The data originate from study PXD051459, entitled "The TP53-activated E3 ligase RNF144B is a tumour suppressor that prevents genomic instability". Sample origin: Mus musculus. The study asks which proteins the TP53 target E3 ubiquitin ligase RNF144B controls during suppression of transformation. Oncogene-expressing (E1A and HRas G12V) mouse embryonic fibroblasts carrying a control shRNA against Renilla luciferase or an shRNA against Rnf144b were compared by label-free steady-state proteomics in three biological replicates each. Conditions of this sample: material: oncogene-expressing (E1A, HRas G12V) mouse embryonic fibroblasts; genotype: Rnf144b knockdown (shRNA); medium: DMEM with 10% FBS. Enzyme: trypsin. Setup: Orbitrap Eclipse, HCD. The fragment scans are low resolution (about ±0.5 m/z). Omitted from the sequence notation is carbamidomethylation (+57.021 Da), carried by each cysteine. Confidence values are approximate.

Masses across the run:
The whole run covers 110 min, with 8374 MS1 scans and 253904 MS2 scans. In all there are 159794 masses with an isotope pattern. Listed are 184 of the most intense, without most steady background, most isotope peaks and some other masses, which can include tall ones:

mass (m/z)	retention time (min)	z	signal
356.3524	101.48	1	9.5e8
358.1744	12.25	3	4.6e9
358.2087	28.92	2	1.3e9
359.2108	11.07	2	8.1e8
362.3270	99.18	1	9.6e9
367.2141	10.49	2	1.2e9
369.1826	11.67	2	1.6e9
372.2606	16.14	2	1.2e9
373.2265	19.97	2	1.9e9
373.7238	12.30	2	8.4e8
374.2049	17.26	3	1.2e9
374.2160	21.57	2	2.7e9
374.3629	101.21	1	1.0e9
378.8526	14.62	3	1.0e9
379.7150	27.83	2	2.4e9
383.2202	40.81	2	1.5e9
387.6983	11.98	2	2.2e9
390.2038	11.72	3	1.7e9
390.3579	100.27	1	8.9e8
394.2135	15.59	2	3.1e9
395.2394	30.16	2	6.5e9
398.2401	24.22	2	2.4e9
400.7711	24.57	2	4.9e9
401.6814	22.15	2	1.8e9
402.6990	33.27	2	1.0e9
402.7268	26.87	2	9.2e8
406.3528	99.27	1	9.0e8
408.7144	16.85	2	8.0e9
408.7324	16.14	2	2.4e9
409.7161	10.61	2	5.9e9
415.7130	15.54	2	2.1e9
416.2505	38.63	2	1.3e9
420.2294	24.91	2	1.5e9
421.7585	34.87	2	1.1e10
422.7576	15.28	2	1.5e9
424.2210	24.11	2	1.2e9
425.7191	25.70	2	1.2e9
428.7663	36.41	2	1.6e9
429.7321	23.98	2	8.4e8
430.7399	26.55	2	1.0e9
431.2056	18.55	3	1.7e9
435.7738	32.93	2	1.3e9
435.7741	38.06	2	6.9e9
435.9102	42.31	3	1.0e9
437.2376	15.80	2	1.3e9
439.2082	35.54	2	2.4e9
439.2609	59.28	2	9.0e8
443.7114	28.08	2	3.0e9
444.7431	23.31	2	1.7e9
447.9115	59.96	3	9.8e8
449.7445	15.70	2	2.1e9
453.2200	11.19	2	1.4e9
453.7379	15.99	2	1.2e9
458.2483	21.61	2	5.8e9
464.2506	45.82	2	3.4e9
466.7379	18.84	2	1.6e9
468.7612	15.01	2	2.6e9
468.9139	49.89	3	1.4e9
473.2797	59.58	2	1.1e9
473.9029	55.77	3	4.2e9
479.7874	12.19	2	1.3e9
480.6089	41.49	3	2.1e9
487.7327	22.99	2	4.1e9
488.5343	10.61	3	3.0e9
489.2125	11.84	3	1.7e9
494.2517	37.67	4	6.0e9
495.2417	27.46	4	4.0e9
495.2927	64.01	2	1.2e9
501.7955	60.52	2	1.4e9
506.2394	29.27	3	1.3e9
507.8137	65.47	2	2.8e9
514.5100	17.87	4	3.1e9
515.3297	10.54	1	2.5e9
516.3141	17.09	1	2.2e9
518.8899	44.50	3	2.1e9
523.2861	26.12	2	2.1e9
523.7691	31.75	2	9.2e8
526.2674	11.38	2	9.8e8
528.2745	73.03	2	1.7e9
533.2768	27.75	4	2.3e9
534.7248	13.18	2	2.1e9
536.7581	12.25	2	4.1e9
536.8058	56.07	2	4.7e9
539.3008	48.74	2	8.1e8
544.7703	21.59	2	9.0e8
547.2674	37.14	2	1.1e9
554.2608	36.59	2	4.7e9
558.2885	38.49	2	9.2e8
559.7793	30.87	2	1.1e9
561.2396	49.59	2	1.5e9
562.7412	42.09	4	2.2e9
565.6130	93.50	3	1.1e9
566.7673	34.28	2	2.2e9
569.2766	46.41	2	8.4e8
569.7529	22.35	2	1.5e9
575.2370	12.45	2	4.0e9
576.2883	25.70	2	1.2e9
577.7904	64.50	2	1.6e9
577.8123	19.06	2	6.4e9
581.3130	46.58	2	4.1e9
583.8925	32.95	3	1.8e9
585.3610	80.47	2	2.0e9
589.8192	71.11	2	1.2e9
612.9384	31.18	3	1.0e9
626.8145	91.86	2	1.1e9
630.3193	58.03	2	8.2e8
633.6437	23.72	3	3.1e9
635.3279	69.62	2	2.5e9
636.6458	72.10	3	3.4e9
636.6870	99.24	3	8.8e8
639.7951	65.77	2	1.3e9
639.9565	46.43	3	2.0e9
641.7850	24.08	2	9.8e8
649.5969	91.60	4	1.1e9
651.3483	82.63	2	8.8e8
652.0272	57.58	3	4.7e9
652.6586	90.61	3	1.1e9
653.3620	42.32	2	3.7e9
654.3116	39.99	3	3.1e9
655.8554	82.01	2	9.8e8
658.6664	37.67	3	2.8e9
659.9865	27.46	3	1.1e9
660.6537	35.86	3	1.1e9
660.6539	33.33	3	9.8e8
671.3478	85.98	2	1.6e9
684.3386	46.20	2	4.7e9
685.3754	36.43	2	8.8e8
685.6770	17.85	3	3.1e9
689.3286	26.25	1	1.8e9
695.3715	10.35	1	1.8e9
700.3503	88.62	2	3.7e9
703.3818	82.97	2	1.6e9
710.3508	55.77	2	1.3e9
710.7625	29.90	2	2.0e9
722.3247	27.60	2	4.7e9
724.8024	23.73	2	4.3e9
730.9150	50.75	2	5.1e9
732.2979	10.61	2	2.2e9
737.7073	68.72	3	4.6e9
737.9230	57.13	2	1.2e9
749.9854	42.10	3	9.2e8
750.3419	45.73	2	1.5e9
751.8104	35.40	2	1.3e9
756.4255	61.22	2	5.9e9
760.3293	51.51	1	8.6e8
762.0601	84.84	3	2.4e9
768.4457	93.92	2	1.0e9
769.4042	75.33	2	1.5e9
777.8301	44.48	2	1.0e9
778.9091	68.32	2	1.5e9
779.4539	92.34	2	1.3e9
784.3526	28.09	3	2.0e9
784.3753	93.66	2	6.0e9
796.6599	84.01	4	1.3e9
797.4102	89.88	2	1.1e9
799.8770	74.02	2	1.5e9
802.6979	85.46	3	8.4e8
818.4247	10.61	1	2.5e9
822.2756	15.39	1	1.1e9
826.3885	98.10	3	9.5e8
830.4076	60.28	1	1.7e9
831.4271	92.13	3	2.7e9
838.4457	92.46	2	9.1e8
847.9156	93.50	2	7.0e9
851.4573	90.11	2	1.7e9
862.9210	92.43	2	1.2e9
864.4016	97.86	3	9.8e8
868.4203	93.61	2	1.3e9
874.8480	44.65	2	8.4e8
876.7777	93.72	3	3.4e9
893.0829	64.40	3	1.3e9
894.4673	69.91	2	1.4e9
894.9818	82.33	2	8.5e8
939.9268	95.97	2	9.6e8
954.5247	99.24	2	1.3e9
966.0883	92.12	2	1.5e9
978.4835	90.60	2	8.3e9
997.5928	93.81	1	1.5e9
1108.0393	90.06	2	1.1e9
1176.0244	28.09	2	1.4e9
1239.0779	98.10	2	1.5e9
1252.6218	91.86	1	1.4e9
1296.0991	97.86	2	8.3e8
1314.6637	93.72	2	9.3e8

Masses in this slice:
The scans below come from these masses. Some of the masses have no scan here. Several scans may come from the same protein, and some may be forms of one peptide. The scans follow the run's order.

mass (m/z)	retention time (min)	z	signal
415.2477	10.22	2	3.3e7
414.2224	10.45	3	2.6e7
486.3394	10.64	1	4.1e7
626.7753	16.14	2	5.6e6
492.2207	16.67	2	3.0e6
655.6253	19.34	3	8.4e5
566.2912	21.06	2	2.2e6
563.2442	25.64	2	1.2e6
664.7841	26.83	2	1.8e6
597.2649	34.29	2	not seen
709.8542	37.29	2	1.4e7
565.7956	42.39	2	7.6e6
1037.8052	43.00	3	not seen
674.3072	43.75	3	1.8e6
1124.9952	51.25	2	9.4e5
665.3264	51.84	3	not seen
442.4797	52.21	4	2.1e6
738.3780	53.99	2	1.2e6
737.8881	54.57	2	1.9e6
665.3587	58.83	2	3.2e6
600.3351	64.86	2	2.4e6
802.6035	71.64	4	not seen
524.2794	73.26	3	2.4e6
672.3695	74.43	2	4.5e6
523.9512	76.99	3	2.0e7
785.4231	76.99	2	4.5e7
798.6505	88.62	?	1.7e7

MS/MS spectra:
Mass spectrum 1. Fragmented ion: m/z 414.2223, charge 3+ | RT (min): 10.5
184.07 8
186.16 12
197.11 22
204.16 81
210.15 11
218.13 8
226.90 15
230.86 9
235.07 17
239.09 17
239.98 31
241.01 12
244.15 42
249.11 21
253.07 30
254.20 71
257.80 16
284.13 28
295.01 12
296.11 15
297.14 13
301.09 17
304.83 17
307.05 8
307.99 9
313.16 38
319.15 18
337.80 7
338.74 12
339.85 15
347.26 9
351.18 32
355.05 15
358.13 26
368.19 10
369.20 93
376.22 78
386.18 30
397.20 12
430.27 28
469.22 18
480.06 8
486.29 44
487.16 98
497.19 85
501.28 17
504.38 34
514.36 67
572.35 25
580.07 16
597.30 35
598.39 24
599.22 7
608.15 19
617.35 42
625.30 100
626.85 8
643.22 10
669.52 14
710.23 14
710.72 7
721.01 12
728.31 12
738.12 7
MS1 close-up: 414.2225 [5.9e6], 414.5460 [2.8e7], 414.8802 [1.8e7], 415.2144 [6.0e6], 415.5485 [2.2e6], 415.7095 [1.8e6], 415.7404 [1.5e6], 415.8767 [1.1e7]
Candidates, best first: not identified

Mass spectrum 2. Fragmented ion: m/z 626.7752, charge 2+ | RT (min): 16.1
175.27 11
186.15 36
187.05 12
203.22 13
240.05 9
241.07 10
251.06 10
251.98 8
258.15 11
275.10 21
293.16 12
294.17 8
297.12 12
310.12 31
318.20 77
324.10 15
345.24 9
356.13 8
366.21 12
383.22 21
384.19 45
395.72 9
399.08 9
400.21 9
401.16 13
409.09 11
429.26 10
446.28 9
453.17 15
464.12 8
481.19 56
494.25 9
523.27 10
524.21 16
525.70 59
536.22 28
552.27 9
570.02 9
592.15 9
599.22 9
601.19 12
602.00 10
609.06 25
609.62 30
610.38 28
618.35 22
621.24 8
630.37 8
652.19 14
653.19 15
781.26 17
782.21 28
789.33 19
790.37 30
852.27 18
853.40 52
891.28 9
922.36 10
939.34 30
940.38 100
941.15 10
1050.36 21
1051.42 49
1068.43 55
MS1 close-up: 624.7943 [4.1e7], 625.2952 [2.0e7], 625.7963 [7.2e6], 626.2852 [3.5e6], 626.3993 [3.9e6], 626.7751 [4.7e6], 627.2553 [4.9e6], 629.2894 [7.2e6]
Candidates, best first:
- GQQSAEEDNFK, probability 0.99
Source protein: Mortality factor 4-like protein 2 (Morf4l2, Q9R0Q4)
Assignments:
- y4, 523.27
- y5, 652.19
- y6, 781.26
- y7, 852.27
- y8, 939.34
- b2, 186.15
- b4, 401.16
- b6, 601.19
- y8-NH3, 922.36
- y9-NH3, 1050.36
- b3-NH3, 297.12
- b4-H2O, 383.22
- b4-NH3, 384.19

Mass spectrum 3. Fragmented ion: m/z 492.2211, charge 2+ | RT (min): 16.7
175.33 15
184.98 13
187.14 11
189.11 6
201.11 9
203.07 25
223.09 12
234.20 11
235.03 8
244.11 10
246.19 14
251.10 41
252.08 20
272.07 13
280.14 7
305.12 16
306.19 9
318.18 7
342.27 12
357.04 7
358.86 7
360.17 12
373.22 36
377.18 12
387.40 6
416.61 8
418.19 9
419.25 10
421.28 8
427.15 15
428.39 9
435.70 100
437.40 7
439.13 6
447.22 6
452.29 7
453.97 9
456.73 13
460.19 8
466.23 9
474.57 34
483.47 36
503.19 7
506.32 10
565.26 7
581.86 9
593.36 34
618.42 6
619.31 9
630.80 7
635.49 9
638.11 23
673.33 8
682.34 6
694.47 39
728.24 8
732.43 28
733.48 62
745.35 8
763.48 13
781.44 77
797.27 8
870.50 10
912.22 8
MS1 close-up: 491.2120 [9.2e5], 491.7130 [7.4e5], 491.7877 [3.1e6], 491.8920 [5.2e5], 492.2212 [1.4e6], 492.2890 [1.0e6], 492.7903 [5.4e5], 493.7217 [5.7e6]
Candidates, best first:
- DSSTSEMVK, probability 0.99
Source protein: ESF1 homolog (Esf1, Q3V1V3)
Assignments:
- y2, 246.19
- y3, 377.18
- y4, 506.32
- y5, 593.36
- y6, 694.47
- y7, 781.44
- b2, 203.07
- b3-H2O, 272.07
- b4-H2O, 373.22
- b5-H2O, 460.19
- precursor-H2O^2, 483.47

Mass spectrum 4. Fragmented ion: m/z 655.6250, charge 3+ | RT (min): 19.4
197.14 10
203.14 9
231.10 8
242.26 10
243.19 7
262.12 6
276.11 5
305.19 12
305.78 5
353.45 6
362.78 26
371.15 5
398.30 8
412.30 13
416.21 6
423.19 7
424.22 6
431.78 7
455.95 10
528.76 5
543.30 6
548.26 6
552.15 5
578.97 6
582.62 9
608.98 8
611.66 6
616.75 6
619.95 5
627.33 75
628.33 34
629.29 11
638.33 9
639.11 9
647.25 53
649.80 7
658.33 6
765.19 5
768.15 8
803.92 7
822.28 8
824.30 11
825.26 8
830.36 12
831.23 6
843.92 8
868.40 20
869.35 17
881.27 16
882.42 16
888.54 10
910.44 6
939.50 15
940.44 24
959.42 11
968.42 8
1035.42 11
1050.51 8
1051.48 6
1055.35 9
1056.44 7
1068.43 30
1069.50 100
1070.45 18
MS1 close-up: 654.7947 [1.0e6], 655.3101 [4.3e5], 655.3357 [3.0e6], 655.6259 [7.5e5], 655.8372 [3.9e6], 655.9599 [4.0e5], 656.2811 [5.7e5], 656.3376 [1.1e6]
Candidates, best first:
- RSPATNPVSSSGGGMSDDDK, probability 0.99
Source protein: Conserved oligomeric Golgi complex subunit 2 (Cog2, Q921L5)
Assignments:
- y2, 262.12
- y8, 824.30
- y9, 881.27
- y10, 968.42
- y11, 1055.35
- b6, 627.33
- b7^2, 362.78
- b9, 910.44
- b9^2, 455.95
- b4 or b8^2, 412.30
- precursor-H2O^3, 649.80
- y11 13C, 1056.44

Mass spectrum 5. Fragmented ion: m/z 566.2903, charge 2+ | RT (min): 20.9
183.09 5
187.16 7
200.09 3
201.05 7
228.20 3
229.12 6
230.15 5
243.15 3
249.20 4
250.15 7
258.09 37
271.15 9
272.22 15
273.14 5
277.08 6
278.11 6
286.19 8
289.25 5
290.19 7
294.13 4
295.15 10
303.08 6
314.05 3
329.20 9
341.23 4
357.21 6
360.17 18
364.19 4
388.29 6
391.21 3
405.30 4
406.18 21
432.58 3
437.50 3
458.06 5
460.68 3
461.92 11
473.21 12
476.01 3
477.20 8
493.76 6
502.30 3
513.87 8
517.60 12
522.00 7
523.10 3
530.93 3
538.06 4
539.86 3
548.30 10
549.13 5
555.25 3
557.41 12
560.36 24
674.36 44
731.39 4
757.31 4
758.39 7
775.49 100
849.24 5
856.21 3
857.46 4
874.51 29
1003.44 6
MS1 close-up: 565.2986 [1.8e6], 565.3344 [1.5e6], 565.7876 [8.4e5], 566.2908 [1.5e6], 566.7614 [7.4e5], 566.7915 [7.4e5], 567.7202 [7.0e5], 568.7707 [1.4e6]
Candidates, best first:
- AGEVTNSLGQR, probability 0.99
Source protein: DNA (cytosine-5)-methyltransferase 1 (Dnmt1, P13864)
Assignments:
- y3, 360.17
- y4, 473.21
- y5, 560.36
- y6, 674.36
- y7, 775.49
- y8, 874.51
- y9, 1003.44
- y9^2, 502.30
- b3, 258.09
- b4, 357.21
- y2-NH3, 286.19
- y7-H2O, 757.31
- y7-NH3, 758.39
- y8-NH3, 857.46
- b6-NH3, 555.25
- a4, 329.20
- precursor-H2O^2, 557.41

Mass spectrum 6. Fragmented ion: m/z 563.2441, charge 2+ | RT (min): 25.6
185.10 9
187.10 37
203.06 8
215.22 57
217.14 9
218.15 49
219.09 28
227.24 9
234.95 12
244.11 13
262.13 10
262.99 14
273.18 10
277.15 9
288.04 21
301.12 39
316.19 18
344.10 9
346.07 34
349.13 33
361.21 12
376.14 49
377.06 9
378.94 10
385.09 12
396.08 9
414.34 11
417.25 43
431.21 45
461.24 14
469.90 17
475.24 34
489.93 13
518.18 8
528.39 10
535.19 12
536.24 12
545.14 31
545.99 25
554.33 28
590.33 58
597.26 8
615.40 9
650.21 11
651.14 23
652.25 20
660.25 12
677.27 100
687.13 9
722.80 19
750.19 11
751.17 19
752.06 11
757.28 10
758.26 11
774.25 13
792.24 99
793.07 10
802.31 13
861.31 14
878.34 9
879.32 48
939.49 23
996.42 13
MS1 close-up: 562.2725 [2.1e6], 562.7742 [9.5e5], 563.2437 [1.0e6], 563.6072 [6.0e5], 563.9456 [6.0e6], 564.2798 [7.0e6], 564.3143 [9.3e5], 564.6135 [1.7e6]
Candidates, best first:
- EGFDSDVNSR, probability 0.99
Source protein: Elongator complex protein 5 (Elp5, Q99L85)
Assignments:
- y2, 262.13
- y3, 376.14
- y4, 475.24
- y5, 590.33
- y6, 677.27
- y7, 792.24
- y8, 939.49
- y9, 996.42
- b2, 187.10
- b6, 651.14
- b7, 750.19
- y2-H2O, 244.11
- y6-NH3, 660.25
- y7-H2O, 774.25
- b3-H2O, 316.19
- b4-H2O, 431.21
- b5-H2O, 518.18
- precursor-H2O^2, 554.33
- y3 13C, 377.06
- y7 13C, 793.07

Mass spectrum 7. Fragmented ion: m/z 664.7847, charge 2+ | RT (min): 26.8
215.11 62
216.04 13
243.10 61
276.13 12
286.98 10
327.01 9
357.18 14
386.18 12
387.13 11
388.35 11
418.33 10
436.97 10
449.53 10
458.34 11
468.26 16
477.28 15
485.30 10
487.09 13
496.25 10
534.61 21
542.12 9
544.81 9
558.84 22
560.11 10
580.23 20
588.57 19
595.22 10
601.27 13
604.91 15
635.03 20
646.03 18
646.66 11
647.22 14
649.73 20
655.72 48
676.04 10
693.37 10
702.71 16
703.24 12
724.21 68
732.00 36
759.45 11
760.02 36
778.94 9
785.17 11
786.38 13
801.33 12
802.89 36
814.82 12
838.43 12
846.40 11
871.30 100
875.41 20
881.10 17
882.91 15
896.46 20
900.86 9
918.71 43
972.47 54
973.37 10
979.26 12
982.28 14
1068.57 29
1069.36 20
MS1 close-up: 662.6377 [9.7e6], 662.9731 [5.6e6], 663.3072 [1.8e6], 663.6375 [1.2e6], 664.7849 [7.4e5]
Candidates, best first:
- LENTFCCQEK, probability 0.95
Source protein: Protein diaphanous homolog 3 (Diaph3, Q9Z207)
Assignments:
- y2, 276.13
- y5, 724.21
- y6, 871.30
- y7, 972.47
- b2, 243.10
- b3, 357.18
- b4, 458.34
- y3-H2O, 386.18
- a2, 215.11
- precursor-H2O^2, 655.72
- y7 13C, 973.37

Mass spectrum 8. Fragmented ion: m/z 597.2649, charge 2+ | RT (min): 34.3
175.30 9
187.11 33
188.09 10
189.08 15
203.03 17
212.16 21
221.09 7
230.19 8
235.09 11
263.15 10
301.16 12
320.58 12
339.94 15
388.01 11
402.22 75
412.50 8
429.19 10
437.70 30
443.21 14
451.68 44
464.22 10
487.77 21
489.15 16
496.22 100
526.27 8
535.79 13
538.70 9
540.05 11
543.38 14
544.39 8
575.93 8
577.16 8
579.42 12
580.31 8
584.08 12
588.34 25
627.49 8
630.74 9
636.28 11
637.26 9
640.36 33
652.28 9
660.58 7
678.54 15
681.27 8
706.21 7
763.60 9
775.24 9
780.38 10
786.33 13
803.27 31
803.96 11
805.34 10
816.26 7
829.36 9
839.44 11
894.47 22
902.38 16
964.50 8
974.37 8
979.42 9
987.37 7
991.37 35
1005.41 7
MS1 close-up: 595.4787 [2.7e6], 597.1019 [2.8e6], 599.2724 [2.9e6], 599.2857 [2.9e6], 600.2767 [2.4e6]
Candidates, best first:
- DSPNQYHYVA, probability 0.99
Source protein: Cullin-4A (Cul4a, Q3TCH7)
Assignments:
- y2, 189.08
- y4, 489.15
- y5, 652.28
- y6, 780.38
- y7, 894.47
- y8, 991.37
- y8^2, 496.22
- b2, 203.03
- b8, 1005.41
- y8-NH3, 974.37
- b8-H2O, 987.37
- precursor-H2O^2, 588.34

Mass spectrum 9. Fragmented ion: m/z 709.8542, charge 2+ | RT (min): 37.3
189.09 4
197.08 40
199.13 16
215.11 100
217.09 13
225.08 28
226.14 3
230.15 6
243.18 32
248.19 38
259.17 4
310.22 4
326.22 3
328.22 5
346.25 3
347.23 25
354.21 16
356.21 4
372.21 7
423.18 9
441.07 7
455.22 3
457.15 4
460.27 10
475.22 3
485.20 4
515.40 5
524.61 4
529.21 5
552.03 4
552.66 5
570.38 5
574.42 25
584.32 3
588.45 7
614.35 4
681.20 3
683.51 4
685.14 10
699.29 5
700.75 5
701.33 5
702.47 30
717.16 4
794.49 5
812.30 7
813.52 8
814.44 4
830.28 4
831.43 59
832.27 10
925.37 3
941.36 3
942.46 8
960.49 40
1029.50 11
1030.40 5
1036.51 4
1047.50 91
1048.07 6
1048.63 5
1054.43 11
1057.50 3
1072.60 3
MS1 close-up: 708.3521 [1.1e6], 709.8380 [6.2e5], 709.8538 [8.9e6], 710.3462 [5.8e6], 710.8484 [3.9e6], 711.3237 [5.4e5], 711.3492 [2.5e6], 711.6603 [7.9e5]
Candidates, best first:
- EIESEEQNLVTK, probability 0.99
Source protein: Delta(14)-sterol reductase LBR (Lbr, Q3U9G9)
Assignments:
- y2, 248.19
- y3, 347.23
- y4, 460.27
- y5, 574.42
- y6, 702.47
- y7, 831.43
- y8, 960.49
- y9, 1047.50
- b2, 243.18
- b3, 372.21
- b9, 1072.60
- y2-H2O, 230.15
- y7-H2O, 813.52
- y9-H2O, 1029.50
- b2-H2O, 225.08
- b3-H2O, 354.21
- b5-H2O, 570.38
- b6-H2O, 699.29
- b8-H2O, 941.36
- b9-H2O, 1054.43
- a2, 215.11
- y7 13C, 832.27
- y9-H2O 13C, 1030.40

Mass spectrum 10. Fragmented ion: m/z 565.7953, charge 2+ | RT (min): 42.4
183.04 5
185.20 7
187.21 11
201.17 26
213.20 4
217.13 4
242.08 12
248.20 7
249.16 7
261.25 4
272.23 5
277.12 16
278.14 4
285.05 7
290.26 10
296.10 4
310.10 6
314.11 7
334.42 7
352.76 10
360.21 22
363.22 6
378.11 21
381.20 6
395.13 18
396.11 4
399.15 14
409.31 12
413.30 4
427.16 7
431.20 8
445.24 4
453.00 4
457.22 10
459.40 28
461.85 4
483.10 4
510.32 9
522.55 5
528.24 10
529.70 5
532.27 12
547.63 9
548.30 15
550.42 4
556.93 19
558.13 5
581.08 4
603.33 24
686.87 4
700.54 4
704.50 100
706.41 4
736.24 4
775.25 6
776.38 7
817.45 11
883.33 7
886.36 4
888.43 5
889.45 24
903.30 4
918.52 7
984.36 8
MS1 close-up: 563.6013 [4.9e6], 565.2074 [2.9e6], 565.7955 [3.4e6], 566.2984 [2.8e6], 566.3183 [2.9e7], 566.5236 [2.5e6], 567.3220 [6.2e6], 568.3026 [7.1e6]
Candidates, best first:
- [-17.0265]-QTTITAHFTK, probability 0.99
Source protein: DNA (cytosine-5)-methyltransferase 1 (Dnmt1, P13864)
Assignments:
- y2, 248.20
- y3, 395.13
- y4, 532.27
- y5, 603.33
- y6, 704.50
- y6^2, 352.76
- y7, 817.45
- y8, 918.52
- b2, 213.20
- b3, 314.11
- b4, 427.16
- b5, 528.24
- b8, 883.33
- y3-NH3, 378.11
- b3-H2O, 296.10
- a2, 185.20
- a4, 399.15
- y7^2 or b4-H2O, 409.31
- y9^2 or b5-H2O, 510.32
- precursor-H2O^2, 556.93
- y3 13C, 396.11

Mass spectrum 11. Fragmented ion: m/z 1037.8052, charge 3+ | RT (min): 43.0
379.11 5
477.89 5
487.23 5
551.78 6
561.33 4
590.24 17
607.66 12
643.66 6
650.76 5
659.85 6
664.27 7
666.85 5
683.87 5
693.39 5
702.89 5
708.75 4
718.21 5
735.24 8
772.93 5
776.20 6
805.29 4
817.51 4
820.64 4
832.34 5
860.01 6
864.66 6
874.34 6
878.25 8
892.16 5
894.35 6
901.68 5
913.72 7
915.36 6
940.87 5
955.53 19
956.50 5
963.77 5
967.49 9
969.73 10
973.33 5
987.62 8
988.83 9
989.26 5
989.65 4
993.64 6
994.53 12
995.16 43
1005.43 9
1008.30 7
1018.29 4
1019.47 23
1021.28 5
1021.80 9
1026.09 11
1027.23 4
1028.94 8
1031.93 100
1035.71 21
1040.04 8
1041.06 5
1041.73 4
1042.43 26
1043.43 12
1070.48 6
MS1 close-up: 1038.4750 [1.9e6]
Candidates, best first:
- EPERPVQHEESIEGEADHSGYAGEVGFR, probability 0.99
Source protein: Ubiquitin recognition factor in ER-associated degradation protein 1 (Ufd1, P70362)
Assignments:
- y3, 379.11
- y6, 664.27
- y7, 735.24
- y9, 955.53
- y10, 1042.43
- y18^2, 940.87
- y19^2, 1005.43
- y27^3, 995.16
- b8, 973.33
- b18^2, 1035.71
- y5-NH3 or y11^2, 590.24
- precursor-H2O^3, 1031.93
- y10 13C, 1043.43

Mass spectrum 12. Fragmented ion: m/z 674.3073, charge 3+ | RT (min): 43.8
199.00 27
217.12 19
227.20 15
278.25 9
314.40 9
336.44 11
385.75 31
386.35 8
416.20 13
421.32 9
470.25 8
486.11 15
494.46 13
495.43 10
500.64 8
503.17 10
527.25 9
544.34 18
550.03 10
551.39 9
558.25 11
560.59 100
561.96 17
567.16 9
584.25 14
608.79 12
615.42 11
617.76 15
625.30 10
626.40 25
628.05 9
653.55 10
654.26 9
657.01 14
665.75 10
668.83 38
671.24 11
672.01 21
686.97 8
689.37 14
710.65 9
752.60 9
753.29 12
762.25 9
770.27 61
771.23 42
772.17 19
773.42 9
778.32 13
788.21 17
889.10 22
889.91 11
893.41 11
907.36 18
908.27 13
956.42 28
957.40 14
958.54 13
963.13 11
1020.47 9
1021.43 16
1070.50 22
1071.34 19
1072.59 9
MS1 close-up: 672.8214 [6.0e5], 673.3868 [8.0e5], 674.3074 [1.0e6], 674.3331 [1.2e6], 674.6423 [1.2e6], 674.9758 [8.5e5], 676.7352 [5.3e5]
Candidates, best first:
- PFGNSVSVYNGEPEHMEK, probability 0.99
Source protein: Delta(14)-sterol reductase LBR (Lbr, Q3U9G9)
Assignments:
- y4, 544.34
- y6, 770.27
- y6^2, 385.75
- y8, 956.42
- y9, 1070.50
- y12^2, 710.65
- y16^2, 889.10
- b4, 416.20
- b5, 503.17
- b7, 689.37
- b11^2, 561.96
- b12^2, 626.40
- b6-H2O, 584.25
- a2, 217.12
- y8 13C, 957.40

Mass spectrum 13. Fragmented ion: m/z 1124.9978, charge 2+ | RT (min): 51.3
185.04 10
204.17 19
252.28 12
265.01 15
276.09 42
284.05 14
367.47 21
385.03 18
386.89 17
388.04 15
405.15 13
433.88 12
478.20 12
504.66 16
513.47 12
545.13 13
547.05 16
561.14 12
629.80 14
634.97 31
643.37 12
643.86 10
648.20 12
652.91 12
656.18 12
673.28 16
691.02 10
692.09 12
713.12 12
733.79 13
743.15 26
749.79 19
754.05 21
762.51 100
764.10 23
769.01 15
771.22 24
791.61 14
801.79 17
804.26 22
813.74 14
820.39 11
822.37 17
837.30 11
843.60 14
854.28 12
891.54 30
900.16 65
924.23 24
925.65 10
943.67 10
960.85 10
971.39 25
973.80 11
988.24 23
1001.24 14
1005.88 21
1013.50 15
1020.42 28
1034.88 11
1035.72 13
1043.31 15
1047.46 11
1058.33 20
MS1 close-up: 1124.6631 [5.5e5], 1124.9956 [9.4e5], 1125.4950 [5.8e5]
Candidates, best first:
- PGETQEEEANSGEEPFIETR, probability 0.99
Source protein: Beclin-1 (Becn1, O88597)
Assignments:
- y2, 276.09
- y3, 405.15
- y6, 762.51
- y7, 891.54
- y8, 1020.42
- y14^2, 804.26
- b3, 284.05
- b4, 385.03
- b7, 771.22
- b8, 900.16
- b9, 971.39
- a7, 743.15

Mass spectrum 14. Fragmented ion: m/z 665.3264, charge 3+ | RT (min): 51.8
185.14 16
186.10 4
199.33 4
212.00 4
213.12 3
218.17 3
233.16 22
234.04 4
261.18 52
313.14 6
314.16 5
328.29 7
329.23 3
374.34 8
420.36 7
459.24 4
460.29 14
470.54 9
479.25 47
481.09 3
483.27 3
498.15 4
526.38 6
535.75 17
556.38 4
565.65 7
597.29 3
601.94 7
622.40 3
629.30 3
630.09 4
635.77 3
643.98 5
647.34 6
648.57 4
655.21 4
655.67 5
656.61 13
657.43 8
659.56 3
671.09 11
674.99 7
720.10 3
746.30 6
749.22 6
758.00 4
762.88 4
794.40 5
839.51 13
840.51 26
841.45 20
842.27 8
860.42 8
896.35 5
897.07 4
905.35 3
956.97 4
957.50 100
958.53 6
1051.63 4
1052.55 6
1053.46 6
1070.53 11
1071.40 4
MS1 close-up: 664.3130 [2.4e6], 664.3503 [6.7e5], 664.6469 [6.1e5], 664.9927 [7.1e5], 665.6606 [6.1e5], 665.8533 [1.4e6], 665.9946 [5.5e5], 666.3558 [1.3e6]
Candidates, best first:
- AIEPSGVAGCPDPSPVFHR with an M+1 precursor, probability 0.85
- none of these, probability 0.15
Source protein: tRNA (carboxymethyluridine(34)-5-O)-methyltransferase ALKBH8 (Alkbh8, Q80Y20)
Assignments:
- y3, 459.24
- y7, 839.51
- y9, 1051.63
- y9^2, 526.38
- y16^2, 840.51
- b2, 185.14
- b5, 498.15

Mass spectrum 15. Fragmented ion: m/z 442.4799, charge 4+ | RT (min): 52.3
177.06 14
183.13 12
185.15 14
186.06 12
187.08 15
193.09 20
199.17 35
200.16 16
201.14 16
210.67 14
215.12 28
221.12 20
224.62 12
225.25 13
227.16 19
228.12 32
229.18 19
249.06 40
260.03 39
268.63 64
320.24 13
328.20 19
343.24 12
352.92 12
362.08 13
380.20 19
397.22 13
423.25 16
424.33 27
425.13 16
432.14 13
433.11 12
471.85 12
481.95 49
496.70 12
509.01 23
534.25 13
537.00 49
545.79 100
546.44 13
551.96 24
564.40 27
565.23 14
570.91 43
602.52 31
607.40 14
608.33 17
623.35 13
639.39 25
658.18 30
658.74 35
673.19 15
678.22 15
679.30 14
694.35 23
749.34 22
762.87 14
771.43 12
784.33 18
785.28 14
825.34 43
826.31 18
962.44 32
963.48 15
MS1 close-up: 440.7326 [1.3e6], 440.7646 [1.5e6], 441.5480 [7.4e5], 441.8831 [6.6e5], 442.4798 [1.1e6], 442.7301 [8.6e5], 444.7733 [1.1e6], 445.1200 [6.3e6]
Candidates, best first:
- GGQHALLQHWSEYIK, probability 0.99
Source protein: Cullin-4A (Cul4a, Q3TCH7)
Assignments:
- y2, 260.03
- y3, 423.25
- y5, 639.39
- y5^2, 320.24
- y6, 825.34
- y7, 962.44
- y7^2, 481.95
- y8^2, 545.79
- y9^2, 602.52
- y10^2, 658.74
- y11^2, 694.35
- y12^2, 762.87
- y14^3, 570.91
- b4, 380.20
- b9^2, 471.85
- b11^2, 608.33
- y4-H2O, 534.25
- b4-H2O, 362.08
- a3, 215.12
- y6 13C, 826.31
- y7 13C, 963.48

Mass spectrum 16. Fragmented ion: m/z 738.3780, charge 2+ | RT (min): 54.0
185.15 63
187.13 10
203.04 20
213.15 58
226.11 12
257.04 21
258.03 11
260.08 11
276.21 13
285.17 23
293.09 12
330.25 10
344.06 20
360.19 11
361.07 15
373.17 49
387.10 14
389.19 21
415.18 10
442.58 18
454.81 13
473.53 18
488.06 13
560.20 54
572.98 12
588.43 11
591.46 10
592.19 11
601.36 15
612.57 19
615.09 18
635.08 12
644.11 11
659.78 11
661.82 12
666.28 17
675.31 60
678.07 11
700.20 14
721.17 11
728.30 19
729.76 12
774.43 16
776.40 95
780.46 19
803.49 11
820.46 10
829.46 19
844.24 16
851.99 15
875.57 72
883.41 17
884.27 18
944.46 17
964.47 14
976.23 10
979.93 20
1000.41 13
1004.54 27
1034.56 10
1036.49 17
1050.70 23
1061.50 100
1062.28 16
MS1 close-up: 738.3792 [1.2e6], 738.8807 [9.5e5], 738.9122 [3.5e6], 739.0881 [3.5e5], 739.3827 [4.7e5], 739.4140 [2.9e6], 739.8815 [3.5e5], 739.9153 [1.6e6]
Candidates, best first:
- LVMAGEVTN[+0.9840]SLGQR, probability 0.99
Source protein: DNA (cytosine-5)-methyltransferase 1 (Dnmt1, P13864)
Assignments:
- y3, 360.19
- y5, 560.20
- y6, 675.31
- y7, 776.40
- y8, 875.57
- y9, 1004.54
- y10, 1061.50
- b2, 213.15
- b3, 344.06
- b4, 415.18
- b6, 601.36
- y2-H2O, 285.17
- a2, 185.15

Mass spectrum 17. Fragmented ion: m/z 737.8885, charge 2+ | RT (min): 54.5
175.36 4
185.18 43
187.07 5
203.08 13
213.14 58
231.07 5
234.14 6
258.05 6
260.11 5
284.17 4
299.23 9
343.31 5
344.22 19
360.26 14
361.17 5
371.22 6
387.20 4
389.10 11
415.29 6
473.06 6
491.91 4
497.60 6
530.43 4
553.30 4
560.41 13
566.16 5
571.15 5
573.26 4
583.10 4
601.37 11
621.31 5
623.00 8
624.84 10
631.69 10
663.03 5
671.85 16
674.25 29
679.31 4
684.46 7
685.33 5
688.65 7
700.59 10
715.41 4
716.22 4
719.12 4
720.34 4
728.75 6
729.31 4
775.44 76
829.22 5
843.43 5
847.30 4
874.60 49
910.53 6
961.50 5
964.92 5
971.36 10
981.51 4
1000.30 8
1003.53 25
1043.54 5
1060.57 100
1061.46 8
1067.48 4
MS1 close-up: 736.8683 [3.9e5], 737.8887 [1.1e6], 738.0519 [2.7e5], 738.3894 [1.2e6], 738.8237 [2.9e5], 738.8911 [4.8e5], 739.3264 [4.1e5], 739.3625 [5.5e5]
Relative to scan 16, the neutral mass is about 0.98 Da lighter. Shared peaks include that scan's b2, b3, b4, b6, y3 and y5.
Candidates, best first:
- LVMAGEVTNSLGQR, probability 0.99
Source protein: DNA (cytosine-5)-methyltransferase 1 (Dnmt1, P13864)
Assignments:
- y3, 360.26
- y5, 560.41
- y6, 674.25
- y7, 775.44
- y8, 874.60
- y9, 1003.53
- y10, 1060.57
- b2, 213.14
- b3, 344.22
- b4, 415.29
- b6, 601.37
- b7, 700.59
- y10-NH3, 1043.54
- a2, 185.18
- a4, 387.20
- a6, 573.26
- y3 13C, 361.17
- y10 13C, 1061.46

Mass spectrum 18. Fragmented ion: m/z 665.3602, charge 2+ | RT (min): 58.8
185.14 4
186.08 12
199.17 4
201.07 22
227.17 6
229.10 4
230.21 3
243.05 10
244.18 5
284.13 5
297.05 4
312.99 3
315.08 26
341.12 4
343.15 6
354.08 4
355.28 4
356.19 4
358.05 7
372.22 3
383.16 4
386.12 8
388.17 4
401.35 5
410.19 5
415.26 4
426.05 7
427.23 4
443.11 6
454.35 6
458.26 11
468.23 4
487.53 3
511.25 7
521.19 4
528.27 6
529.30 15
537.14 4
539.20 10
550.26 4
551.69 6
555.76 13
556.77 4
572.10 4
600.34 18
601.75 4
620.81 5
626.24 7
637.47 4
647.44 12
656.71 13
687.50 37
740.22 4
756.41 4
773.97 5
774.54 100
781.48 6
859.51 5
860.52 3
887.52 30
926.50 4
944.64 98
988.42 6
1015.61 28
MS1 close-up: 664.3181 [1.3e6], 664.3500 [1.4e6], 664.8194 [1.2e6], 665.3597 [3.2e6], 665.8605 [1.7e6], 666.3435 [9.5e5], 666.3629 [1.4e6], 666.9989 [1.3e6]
Candidates, best first:
- AENAGLSSAAGLLR, probability 0.99
Source protein: Transcription factor JunB (Junb, P09450)
Assignments:
- y3, 401.35
- y4, 458.26
- y5, 529.30
- y6, 600.34
- y7, 687.50
- y8, 774.54
- y9, 887.52
- y10, 944.64
- y11, 1015.61
- b2, 201.07
- b3, 315.08
- b4, 386.12
- b5, 443.11
- y8-H2O, 756.41
- y10-H2O, 926.50
- b3-H2O, 297.05
- b5-NH3, 426.05
- b6-NH3, 539.20
- b7-NH3, 626.24
- a4, 358.05
- a5, 415.26
- a6, 528.27

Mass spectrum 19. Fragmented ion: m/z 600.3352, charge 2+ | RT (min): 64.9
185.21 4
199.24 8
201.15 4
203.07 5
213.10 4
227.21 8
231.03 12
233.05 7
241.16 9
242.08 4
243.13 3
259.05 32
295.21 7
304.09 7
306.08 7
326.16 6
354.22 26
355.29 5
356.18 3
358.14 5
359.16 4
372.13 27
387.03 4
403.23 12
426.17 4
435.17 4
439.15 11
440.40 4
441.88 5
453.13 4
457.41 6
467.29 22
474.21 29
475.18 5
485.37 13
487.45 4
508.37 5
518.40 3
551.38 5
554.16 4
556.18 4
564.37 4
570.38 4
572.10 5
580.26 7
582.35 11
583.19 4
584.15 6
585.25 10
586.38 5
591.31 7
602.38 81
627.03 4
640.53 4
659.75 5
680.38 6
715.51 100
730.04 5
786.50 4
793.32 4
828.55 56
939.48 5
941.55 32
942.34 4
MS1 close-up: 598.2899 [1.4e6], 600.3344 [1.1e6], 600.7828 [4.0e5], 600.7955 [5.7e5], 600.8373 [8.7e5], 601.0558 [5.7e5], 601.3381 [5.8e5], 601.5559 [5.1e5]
Candidates, best first:
- EELLIQAVER, probability 0.99
Source protein: ESF1 homolog (Esf1, Q3V1V3)
Assignments:
- y2, 304.09
- y3, 403.23
- y4, 474.21
- y5, 602.38
- y6, 715.51
- y7, 828.55
- y8, 941.55
- b2, 259.05
- b3, 372.13
- b4, 485.37
- y5-NH3, 585.25
- b2-H2O, 241.16
- b3-H2O, 354.22
- b4-H2O, 467.29
- b5-H2O, 580.26
- a2, 231.03
- b3-H2O 13C, 355.29
- y4 13C, 475.18
- y5-NH3 13C, 586.38

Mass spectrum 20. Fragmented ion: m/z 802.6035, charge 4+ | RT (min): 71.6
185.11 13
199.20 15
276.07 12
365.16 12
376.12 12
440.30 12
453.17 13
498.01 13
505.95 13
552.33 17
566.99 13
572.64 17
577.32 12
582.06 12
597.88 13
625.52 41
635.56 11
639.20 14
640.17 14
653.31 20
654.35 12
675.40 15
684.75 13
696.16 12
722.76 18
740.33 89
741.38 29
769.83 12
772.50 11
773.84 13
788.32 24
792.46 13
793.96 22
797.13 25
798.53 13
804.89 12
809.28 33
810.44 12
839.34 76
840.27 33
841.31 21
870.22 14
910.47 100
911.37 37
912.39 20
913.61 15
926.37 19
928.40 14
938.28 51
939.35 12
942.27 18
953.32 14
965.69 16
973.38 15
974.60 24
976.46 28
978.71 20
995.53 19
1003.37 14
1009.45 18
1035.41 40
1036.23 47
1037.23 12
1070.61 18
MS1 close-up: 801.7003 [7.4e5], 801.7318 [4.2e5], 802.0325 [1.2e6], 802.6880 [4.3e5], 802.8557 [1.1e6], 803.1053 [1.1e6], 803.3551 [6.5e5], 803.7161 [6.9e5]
Candidates, best first:
- HSVEVTN[+0.9840]CFSVPHNESEDEVAVDMEFAK, probability 0.75
- HSVEVTNCFSVPHN[+0.9840]ESEDEVAVDMEFAK, probability 0.20
Source protein: Eukaryotic translation initiation factor 3 subunit F (Eif3f, Q9DCH4)
Assignments for the first candidate:
- y3, 365.16
- y6, 740.33
- y7, 839.34
- y8, 910.47
- y9, 1009.45
- b4, 453.17
- b5, 552.33
- b6, 653.31
- b8, 928.40
- b15^2, 870.22
- b18^2, 1035.41
- y6 13C, 741.38
- y7 13C, 840.27
- y8 13C, 911.37

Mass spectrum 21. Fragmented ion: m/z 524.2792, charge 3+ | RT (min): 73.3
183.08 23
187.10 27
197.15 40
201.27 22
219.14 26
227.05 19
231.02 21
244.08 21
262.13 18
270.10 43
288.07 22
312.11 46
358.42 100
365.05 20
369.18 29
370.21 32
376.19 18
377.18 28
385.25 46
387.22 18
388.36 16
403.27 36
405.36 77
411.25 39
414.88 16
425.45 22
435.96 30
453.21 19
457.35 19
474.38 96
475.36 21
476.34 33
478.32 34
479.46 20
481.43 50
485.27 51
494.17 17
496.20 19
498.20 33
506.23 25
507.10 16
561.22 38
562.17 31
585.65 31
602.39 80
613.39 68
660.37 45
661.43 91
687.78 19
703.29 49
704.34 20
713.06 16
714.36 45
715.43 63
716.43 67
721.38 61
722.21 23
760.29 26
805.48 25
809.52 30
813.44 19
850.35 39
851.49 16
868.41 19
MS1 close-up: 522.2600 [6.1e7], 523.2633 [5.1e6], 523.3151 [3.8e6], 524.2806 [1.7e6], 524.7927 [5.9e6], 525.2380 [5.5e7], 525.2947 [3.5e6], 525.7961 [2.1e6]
Candidates, best first:
- VPPAIN[+0.9840]QFTQALDR, probability 0.75
- VPPAINQ[+0.9840]FTQALDR, probability 0.20
Source protein: Large ribosomal subunit protein eL8 (Rpl7a, P12970)
Assignments for the first candidate:
- y3, 403.27
- y4, 474.38
- y5, 602.39
- y6, 703.29
- y7, 850.35
- y12^2, 687.78
- b2, 197.15
- b5, 478.32
- b7, 721.38
- b8, 868.41
- b9^2, 485.27
- y4 13C, 475.36
- y6 13C, 704.34
- b7 13C, 722.21
- y7 13C, 851.49

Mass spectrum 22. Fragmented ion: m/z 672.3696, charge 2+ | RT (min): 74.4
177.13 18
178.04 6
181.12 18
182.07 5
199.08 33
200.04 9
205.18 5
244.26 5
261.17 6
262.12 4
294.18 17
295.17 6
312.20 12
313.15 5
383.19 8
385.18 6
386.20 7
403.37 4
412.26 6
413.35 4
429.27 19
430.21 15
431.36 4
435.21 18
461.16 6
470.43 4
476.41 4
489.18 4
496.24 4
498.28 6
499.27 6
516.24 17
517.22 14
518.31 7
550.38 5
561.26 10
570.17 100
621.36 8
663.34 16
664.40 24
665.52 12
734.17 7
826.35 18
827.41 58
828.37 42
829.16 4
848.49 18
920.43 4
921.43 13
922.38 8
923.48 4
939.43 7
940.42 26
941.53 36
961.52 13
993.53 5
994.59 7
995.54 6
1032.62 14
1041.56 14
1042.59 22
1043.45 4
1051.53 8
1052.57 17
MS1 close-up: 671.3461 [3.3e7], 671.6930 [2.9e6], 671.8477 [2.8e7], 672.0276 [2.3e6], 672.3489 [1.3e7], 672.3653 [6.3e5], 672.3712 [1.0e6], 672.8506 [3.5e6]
Candidates, best first:
- PTLALNLADPYR, probability 0.99
Source protein: Transcription factor JunB (Junb, P09450)
Assignments:
- y3, 435.21
- y4, 550.38
- y5, 621.36
- y7, 848.49
- y8, 961.52
- y9, 1032.62
- b2, 199.08
- b3, 312.20
- b4, 383.19
- b5, 496.24
- b2-H2O, 181.12
- b3-H2O, 294.18
- precursor-H2O^2, 663.34

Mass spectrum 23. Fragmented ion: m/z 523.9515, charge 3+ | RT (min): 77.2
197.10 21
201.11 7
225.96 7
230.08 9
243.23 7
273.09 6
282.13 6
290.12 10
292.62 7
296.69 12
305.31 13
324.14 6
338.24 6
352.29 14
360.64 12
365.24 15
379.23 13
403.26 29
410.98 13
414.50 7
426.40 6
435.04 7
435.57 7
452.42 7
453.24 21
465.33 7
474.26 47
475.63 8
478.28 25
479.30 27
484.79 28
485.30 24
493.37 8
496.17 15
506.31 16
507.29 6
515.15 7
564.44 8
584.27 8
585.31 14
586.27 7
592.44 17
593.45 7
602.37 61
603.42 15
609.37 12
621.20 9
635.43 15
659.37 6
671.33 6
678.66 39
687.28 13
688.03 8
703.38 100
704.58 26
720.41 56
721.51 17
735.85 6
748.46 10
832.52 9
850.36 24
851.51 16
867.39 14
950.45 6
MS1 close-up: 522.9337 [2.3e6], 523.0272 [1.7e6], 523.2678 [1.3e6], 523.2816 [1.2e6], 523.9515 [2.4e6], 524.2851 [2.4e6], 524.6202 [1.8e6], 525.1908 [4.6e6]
Candidates, best first:
- VPPAINQFTQALDR, probability 0.99
Source protein: Large ribosomal subunit protein eL8 (Rpl7a, P12970)
Assignments:
- y2, 290.12
- y3, 403.26
- y4, 474.26
- y5, 602.37
- y6, 703.38
- y7, 850.36
- y12^2, 687.28
- y13^2, 735.85
- b2, 197.10
- b4, 365.24
- b5, 478.28
- b6, 592.44
- b7, 720.41
- b7^2, 360.64
- b8, 867.39
- b9^2, 484.79
- y2-NH3, 273.09
- y5-NH3, 585.31
- y5-NH3 13C, 586.27
- b6 13C, 593.45
- b7 13C, 721.51
- y7 13C, 851.51

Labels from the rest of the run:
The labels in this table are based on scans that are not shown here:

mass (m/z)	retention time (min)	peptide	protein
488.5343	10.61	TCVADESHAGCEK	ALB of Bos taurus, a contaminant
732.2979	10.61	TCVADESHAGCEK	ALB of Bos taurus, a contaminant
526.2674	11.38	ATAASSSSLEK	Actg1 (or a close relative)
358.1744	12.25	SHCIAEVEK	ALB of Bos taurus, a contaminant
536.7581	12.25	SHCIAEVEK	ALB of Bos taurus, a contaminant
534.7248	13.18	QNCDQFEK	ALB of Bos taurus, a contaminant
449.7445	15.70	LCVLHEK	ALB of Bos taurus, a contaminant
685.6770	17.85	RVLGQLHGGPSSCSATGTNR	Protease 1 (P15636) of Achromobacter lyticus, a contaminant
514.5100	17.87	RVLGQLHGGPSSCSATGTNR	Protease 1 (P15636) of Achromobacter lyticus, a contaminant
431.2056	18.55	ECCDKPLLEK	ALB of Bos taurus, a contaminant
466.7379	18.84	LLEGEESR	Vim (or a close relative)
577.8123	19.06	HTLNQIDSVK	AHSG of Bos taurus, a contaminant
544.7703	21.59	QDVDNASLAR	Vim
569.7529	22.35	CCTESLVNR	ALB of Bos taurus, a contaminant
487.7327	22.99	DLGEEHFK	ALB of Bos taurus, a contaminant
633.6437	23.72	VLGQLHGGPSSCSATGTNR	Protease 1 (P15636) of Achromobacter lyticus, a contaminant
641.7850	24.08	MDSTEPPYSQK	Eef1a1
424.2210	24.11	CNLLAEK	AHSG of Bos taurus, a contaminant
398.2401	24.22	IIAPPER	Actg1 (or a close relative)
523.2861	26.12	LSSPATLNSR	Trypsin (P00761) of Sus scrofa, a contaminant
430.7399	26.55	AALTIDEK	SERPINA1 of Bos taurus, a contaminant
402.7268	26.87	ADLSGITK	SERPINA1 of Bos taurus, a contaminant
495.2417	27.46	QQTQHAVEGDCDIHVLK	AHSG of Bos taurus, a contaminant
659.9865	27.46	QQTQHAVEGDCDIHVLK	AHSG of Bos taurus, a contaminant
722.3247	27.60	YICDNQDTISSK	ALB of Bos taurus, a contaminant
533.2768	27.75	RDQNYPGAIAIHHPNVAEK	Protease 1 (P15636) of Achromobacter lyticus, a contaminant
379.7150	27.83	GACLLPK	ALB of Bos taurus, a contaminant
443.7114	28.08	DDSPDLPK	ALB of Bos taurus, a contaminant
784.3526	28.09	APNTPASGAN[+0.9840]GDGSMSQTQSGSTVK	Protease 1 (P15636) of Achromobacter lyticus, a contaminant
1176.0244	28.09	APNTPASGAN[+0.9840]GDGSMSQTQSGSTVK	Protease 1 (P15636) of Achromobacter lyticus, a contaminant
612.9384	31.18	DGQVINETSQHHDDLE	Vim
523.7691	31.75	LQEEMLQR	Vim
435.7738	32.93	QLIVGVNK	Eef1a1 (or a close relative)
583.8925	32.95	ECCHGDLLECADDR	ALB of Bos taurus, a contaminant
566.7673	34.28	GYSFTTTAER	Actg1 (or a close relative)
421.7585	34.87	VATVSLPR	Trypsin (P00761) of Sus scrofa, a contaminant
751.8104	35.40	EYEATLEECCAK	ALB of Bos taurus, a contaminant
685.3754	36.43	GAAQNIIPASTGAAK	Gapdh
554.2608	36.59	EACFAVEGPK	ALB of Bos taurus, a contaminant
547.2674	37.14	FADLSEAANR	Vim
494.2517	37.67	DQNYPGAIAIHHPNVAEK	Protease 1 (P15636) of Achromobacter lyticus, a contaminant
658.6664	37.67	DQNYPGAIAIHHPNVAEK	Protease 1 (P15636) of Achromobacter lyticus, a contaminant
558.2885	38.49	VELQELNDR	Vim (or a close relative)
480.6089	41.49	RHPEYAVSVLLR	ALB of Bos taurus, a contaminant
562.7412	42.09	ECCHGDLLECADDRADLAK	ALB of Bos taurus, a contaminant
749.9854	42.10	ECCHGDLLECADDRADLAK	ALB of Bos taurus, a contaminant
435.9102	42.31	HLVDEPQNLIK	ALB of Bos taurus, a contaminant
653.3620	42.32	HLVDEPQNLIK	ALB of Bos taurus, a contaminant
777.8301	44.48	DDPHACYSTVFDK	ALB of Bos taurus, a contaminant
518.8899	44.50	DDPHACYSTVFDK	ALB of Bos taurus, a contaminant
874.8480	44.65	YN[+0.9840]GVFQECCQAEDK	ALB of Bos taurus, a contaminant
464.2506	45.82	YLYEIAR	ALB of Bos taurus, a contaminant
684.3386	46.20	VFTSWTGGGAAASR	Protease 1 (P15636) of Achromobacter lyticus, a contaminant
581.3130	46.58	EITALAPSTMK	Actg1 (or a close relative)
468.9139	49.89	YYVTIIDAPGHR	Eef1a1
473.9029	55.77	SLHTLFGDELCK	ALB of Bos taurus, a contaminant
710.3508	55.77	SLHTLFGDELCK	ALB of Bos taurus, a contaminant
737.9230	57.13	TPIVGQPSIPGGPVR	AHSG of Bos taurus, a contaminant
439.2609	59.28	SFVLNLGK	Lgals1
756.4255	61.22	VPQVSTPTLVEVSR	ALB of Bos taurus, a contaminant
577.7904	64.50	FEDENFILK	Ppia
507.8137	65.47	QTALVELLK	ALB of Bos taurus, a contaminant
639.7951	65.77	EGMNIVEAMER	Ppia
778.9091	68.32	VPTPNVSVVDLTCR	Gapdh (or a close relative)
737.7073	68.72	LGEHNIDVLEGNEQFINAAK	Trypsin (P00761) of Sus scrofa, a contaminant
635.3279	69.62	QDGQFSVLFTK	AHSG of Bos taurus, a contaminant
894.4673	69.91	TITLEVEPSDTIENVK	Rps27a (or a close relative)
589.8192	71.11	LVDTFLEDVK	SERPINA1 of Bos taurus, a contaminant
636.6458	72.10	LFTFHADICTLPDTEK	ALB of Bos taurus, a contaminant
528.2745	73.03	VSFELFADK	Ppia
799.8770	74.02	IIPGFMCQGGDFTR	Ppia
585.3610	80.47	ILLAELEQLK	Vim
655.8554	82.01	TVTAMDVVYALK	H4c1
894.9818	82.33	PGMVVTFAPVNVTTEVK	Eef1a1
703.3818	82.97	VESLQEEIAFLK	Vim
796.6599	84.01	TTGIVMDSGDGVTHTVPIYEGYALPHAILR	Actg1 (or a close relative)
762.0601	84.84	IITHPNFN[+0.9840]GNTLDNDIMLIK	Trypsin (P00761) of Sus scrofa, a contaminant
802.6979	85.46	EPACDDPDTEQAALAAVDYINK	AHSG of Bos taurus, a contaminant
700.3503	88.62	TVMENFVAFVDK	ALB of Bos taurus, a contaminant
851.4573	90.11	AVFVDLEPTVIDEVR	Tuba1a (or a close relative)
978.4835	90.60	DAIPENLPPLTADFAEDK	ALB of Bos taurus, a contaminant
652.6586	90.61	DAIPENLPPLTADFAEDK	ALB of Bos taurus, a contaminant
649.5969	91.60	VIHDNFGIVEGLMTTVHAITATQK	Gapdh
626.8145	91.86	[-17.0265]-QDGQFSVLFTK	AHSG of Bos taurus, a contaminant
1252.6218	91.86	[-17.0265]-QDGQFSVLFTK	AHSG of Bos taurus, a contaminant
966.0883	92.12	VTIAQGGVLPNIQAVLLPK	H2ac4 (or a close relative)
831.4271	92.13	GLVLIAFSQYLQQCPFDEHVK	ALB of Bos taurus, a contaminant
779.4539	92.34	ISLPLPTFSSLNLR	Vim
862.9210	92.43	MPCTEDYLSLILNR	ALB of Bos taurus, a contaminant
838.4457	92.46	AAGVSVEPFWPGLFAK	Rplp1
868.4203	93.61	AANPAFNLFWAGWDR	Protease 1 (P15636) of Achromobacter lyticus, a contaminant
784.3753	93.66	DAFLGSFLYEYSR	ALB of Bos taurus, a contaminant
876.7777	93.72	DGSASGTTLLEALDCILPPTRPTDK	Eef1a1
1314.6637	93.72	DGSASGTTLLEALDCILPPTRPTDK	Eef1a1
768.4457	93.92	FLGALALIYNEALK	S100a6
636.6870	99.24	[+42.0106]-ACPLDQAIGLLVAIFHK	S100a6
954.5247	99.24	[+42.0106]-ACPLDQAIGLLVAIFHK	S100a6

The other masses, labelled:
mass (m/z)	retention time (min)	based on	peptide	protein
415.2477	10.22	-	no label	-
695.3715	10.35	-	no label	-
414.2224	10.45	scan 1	no label	-
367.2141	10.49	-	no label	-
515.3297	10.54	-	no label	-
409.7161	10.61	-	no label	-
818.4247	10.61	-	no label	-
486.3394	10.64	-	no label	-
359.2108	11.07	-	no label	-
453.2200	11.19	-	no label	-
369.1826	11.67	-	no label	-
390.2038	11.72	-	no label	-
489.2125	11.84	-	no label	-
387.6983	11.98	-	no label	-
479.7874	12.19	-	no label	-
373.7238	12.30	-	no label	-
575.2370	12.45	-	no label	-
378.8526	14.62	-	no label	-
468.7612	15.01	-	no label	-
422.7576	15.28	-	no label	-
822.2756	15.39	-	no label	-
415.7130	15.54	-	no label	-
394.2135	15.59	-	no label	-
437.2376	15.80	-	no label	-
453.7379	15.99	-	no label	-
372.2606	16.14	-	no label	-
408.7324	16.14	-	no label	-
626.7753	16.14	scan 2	GQQSAEEDNFK	Morf4l2
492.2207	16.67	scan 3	DSSTSEMVK	Esf1
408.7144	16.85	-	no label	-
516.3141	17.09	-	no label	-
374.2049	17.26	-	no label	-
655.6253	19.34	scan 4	RSPATNPVSSSGGGMSDDDK	Cog2
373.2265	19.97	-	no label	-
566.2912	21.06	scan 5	AGEVTNSLGQR	Dnmt1
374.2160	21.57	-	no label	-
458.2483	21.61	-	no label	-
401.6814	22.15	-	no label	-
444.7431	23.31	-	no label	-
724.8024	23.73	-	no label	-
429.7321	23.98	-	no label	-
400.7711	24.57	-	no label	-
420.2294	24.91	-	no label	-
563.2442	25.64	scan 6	EGFDSDVNSR	Elp5
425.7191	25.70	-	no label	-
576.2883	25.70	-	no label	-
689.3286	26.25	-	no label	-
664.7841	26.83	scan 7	LENTFCCQEK	Diaph3
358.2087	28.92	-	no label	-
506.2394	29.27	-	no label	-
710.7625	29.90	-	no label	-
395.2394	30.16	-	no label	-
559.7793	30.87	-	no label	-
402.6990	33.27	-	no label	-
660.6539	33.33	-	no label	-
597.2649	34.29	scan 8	DSPNQYHYVA	Cul4a
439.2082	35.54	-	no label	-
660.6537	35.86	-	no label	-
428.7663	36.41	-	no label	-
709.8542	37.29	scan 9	EIESEEQNLVTK	Lbr
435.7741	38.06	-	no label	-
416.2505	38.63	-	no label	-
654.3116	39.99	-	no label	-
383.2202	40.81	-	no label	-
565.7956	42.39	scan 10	[-17.0265]-QTTITAHFTK	Dnmt1
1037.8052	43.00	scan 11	EPERPVQHEESIEGEADHSGYAGEVGFR	Ufd1
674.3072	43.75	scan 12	PFGNSVSVYNGEPEHMEK	Lbr
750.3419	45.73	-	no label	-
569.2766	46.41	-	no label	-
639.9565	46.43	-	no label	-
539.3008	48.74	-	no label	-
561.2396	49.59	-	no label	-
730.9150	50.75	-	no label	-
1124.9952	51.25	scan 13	PGETQEEEANSGEEPFIETR	Becn1
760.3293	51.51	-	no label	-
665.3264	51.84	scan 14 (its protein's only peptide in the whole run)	AIEPSGVAGCPDPSPVFHR with an M+1 precursor	Alkbh8 (rests on one peptide)
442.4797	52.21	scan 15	GGQHALLQHWSEYIK	Cul4a
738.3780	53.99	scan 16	LVMAGEVTN[+0.9840]SLGQR	Dnmt1
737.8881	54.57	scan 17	LVMAGEVTNSLGQR	Dnmt1
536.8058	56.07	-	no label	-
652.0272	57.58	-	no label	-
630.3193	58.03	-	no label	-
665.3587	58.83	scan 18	AENAGLSSAAGLLR	Junb
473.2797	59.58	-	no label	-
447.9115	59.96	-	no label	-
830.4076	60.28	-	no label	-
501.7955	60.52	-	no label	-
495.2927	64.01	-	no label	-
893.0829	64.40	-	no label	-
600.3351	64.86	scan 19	EELLIQAVER	Esf1
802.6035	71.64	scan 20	HSVEVTN[+0.9840]CFSVPHNESEDEVAVDMEFAK (site uncertain)	Eif3f
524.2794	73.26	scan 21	VPPAIN[+0.9840]QFTQALDR (site uncertain)	Rpl7a
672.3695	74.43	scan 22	PTLALNLADPYR	Junb
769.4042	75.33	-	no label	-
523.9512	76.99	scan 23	VPPAINQFTQALDR	Rpl7a
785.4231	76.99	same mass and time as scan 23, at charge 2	VPPAINQFTQALDR	Rpl7a
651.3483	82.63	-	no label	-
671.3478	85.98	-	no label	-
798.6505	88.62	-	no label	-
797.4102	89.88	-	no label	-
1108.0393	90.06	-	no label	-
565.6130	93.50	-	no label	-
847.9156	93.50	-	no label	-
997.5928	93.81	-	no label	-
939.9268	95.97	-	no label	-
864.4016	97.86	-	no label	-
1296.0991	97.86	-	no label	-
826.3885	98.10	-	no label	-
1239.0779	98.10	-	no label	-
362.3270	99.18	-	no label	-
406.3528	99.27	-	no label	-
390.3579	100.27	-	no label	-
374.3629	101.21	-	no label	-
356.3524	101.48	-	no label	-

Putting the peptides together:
- Scans 3 and 19: 2 peptides of ESF1 homolog (Esf1, Q3V1V3). These scans cover residues 191-199 and 795-804 of its 845 residues.
- Scans 5, 10, 16 and 17: 3 peptides of DNA (cytosine-5)-methyltransferase 1 (Dnmt1, P13864). These scans cover residues 162-171 and 1200-1213 of its 1620 residues.
- Scans 8 and 15: 2 peptides of Cullin-4A (Cul4a, Q3TCH7). These scans cover residues 331-345 and 750-759 of its 759 residues.
- Scans 9 and 12: 2 peptides of Delta(14)-sterol reductase LBR (Lbr, Q3U9G9). These scans cover residues 134-151 and 189-200 of its 626 residues.
- Scans 18 and 22: 2 peptides of Transcription factor JunB (Junb, P09450). These scans cover residues 37-48 and 302-315 of its 344 residues.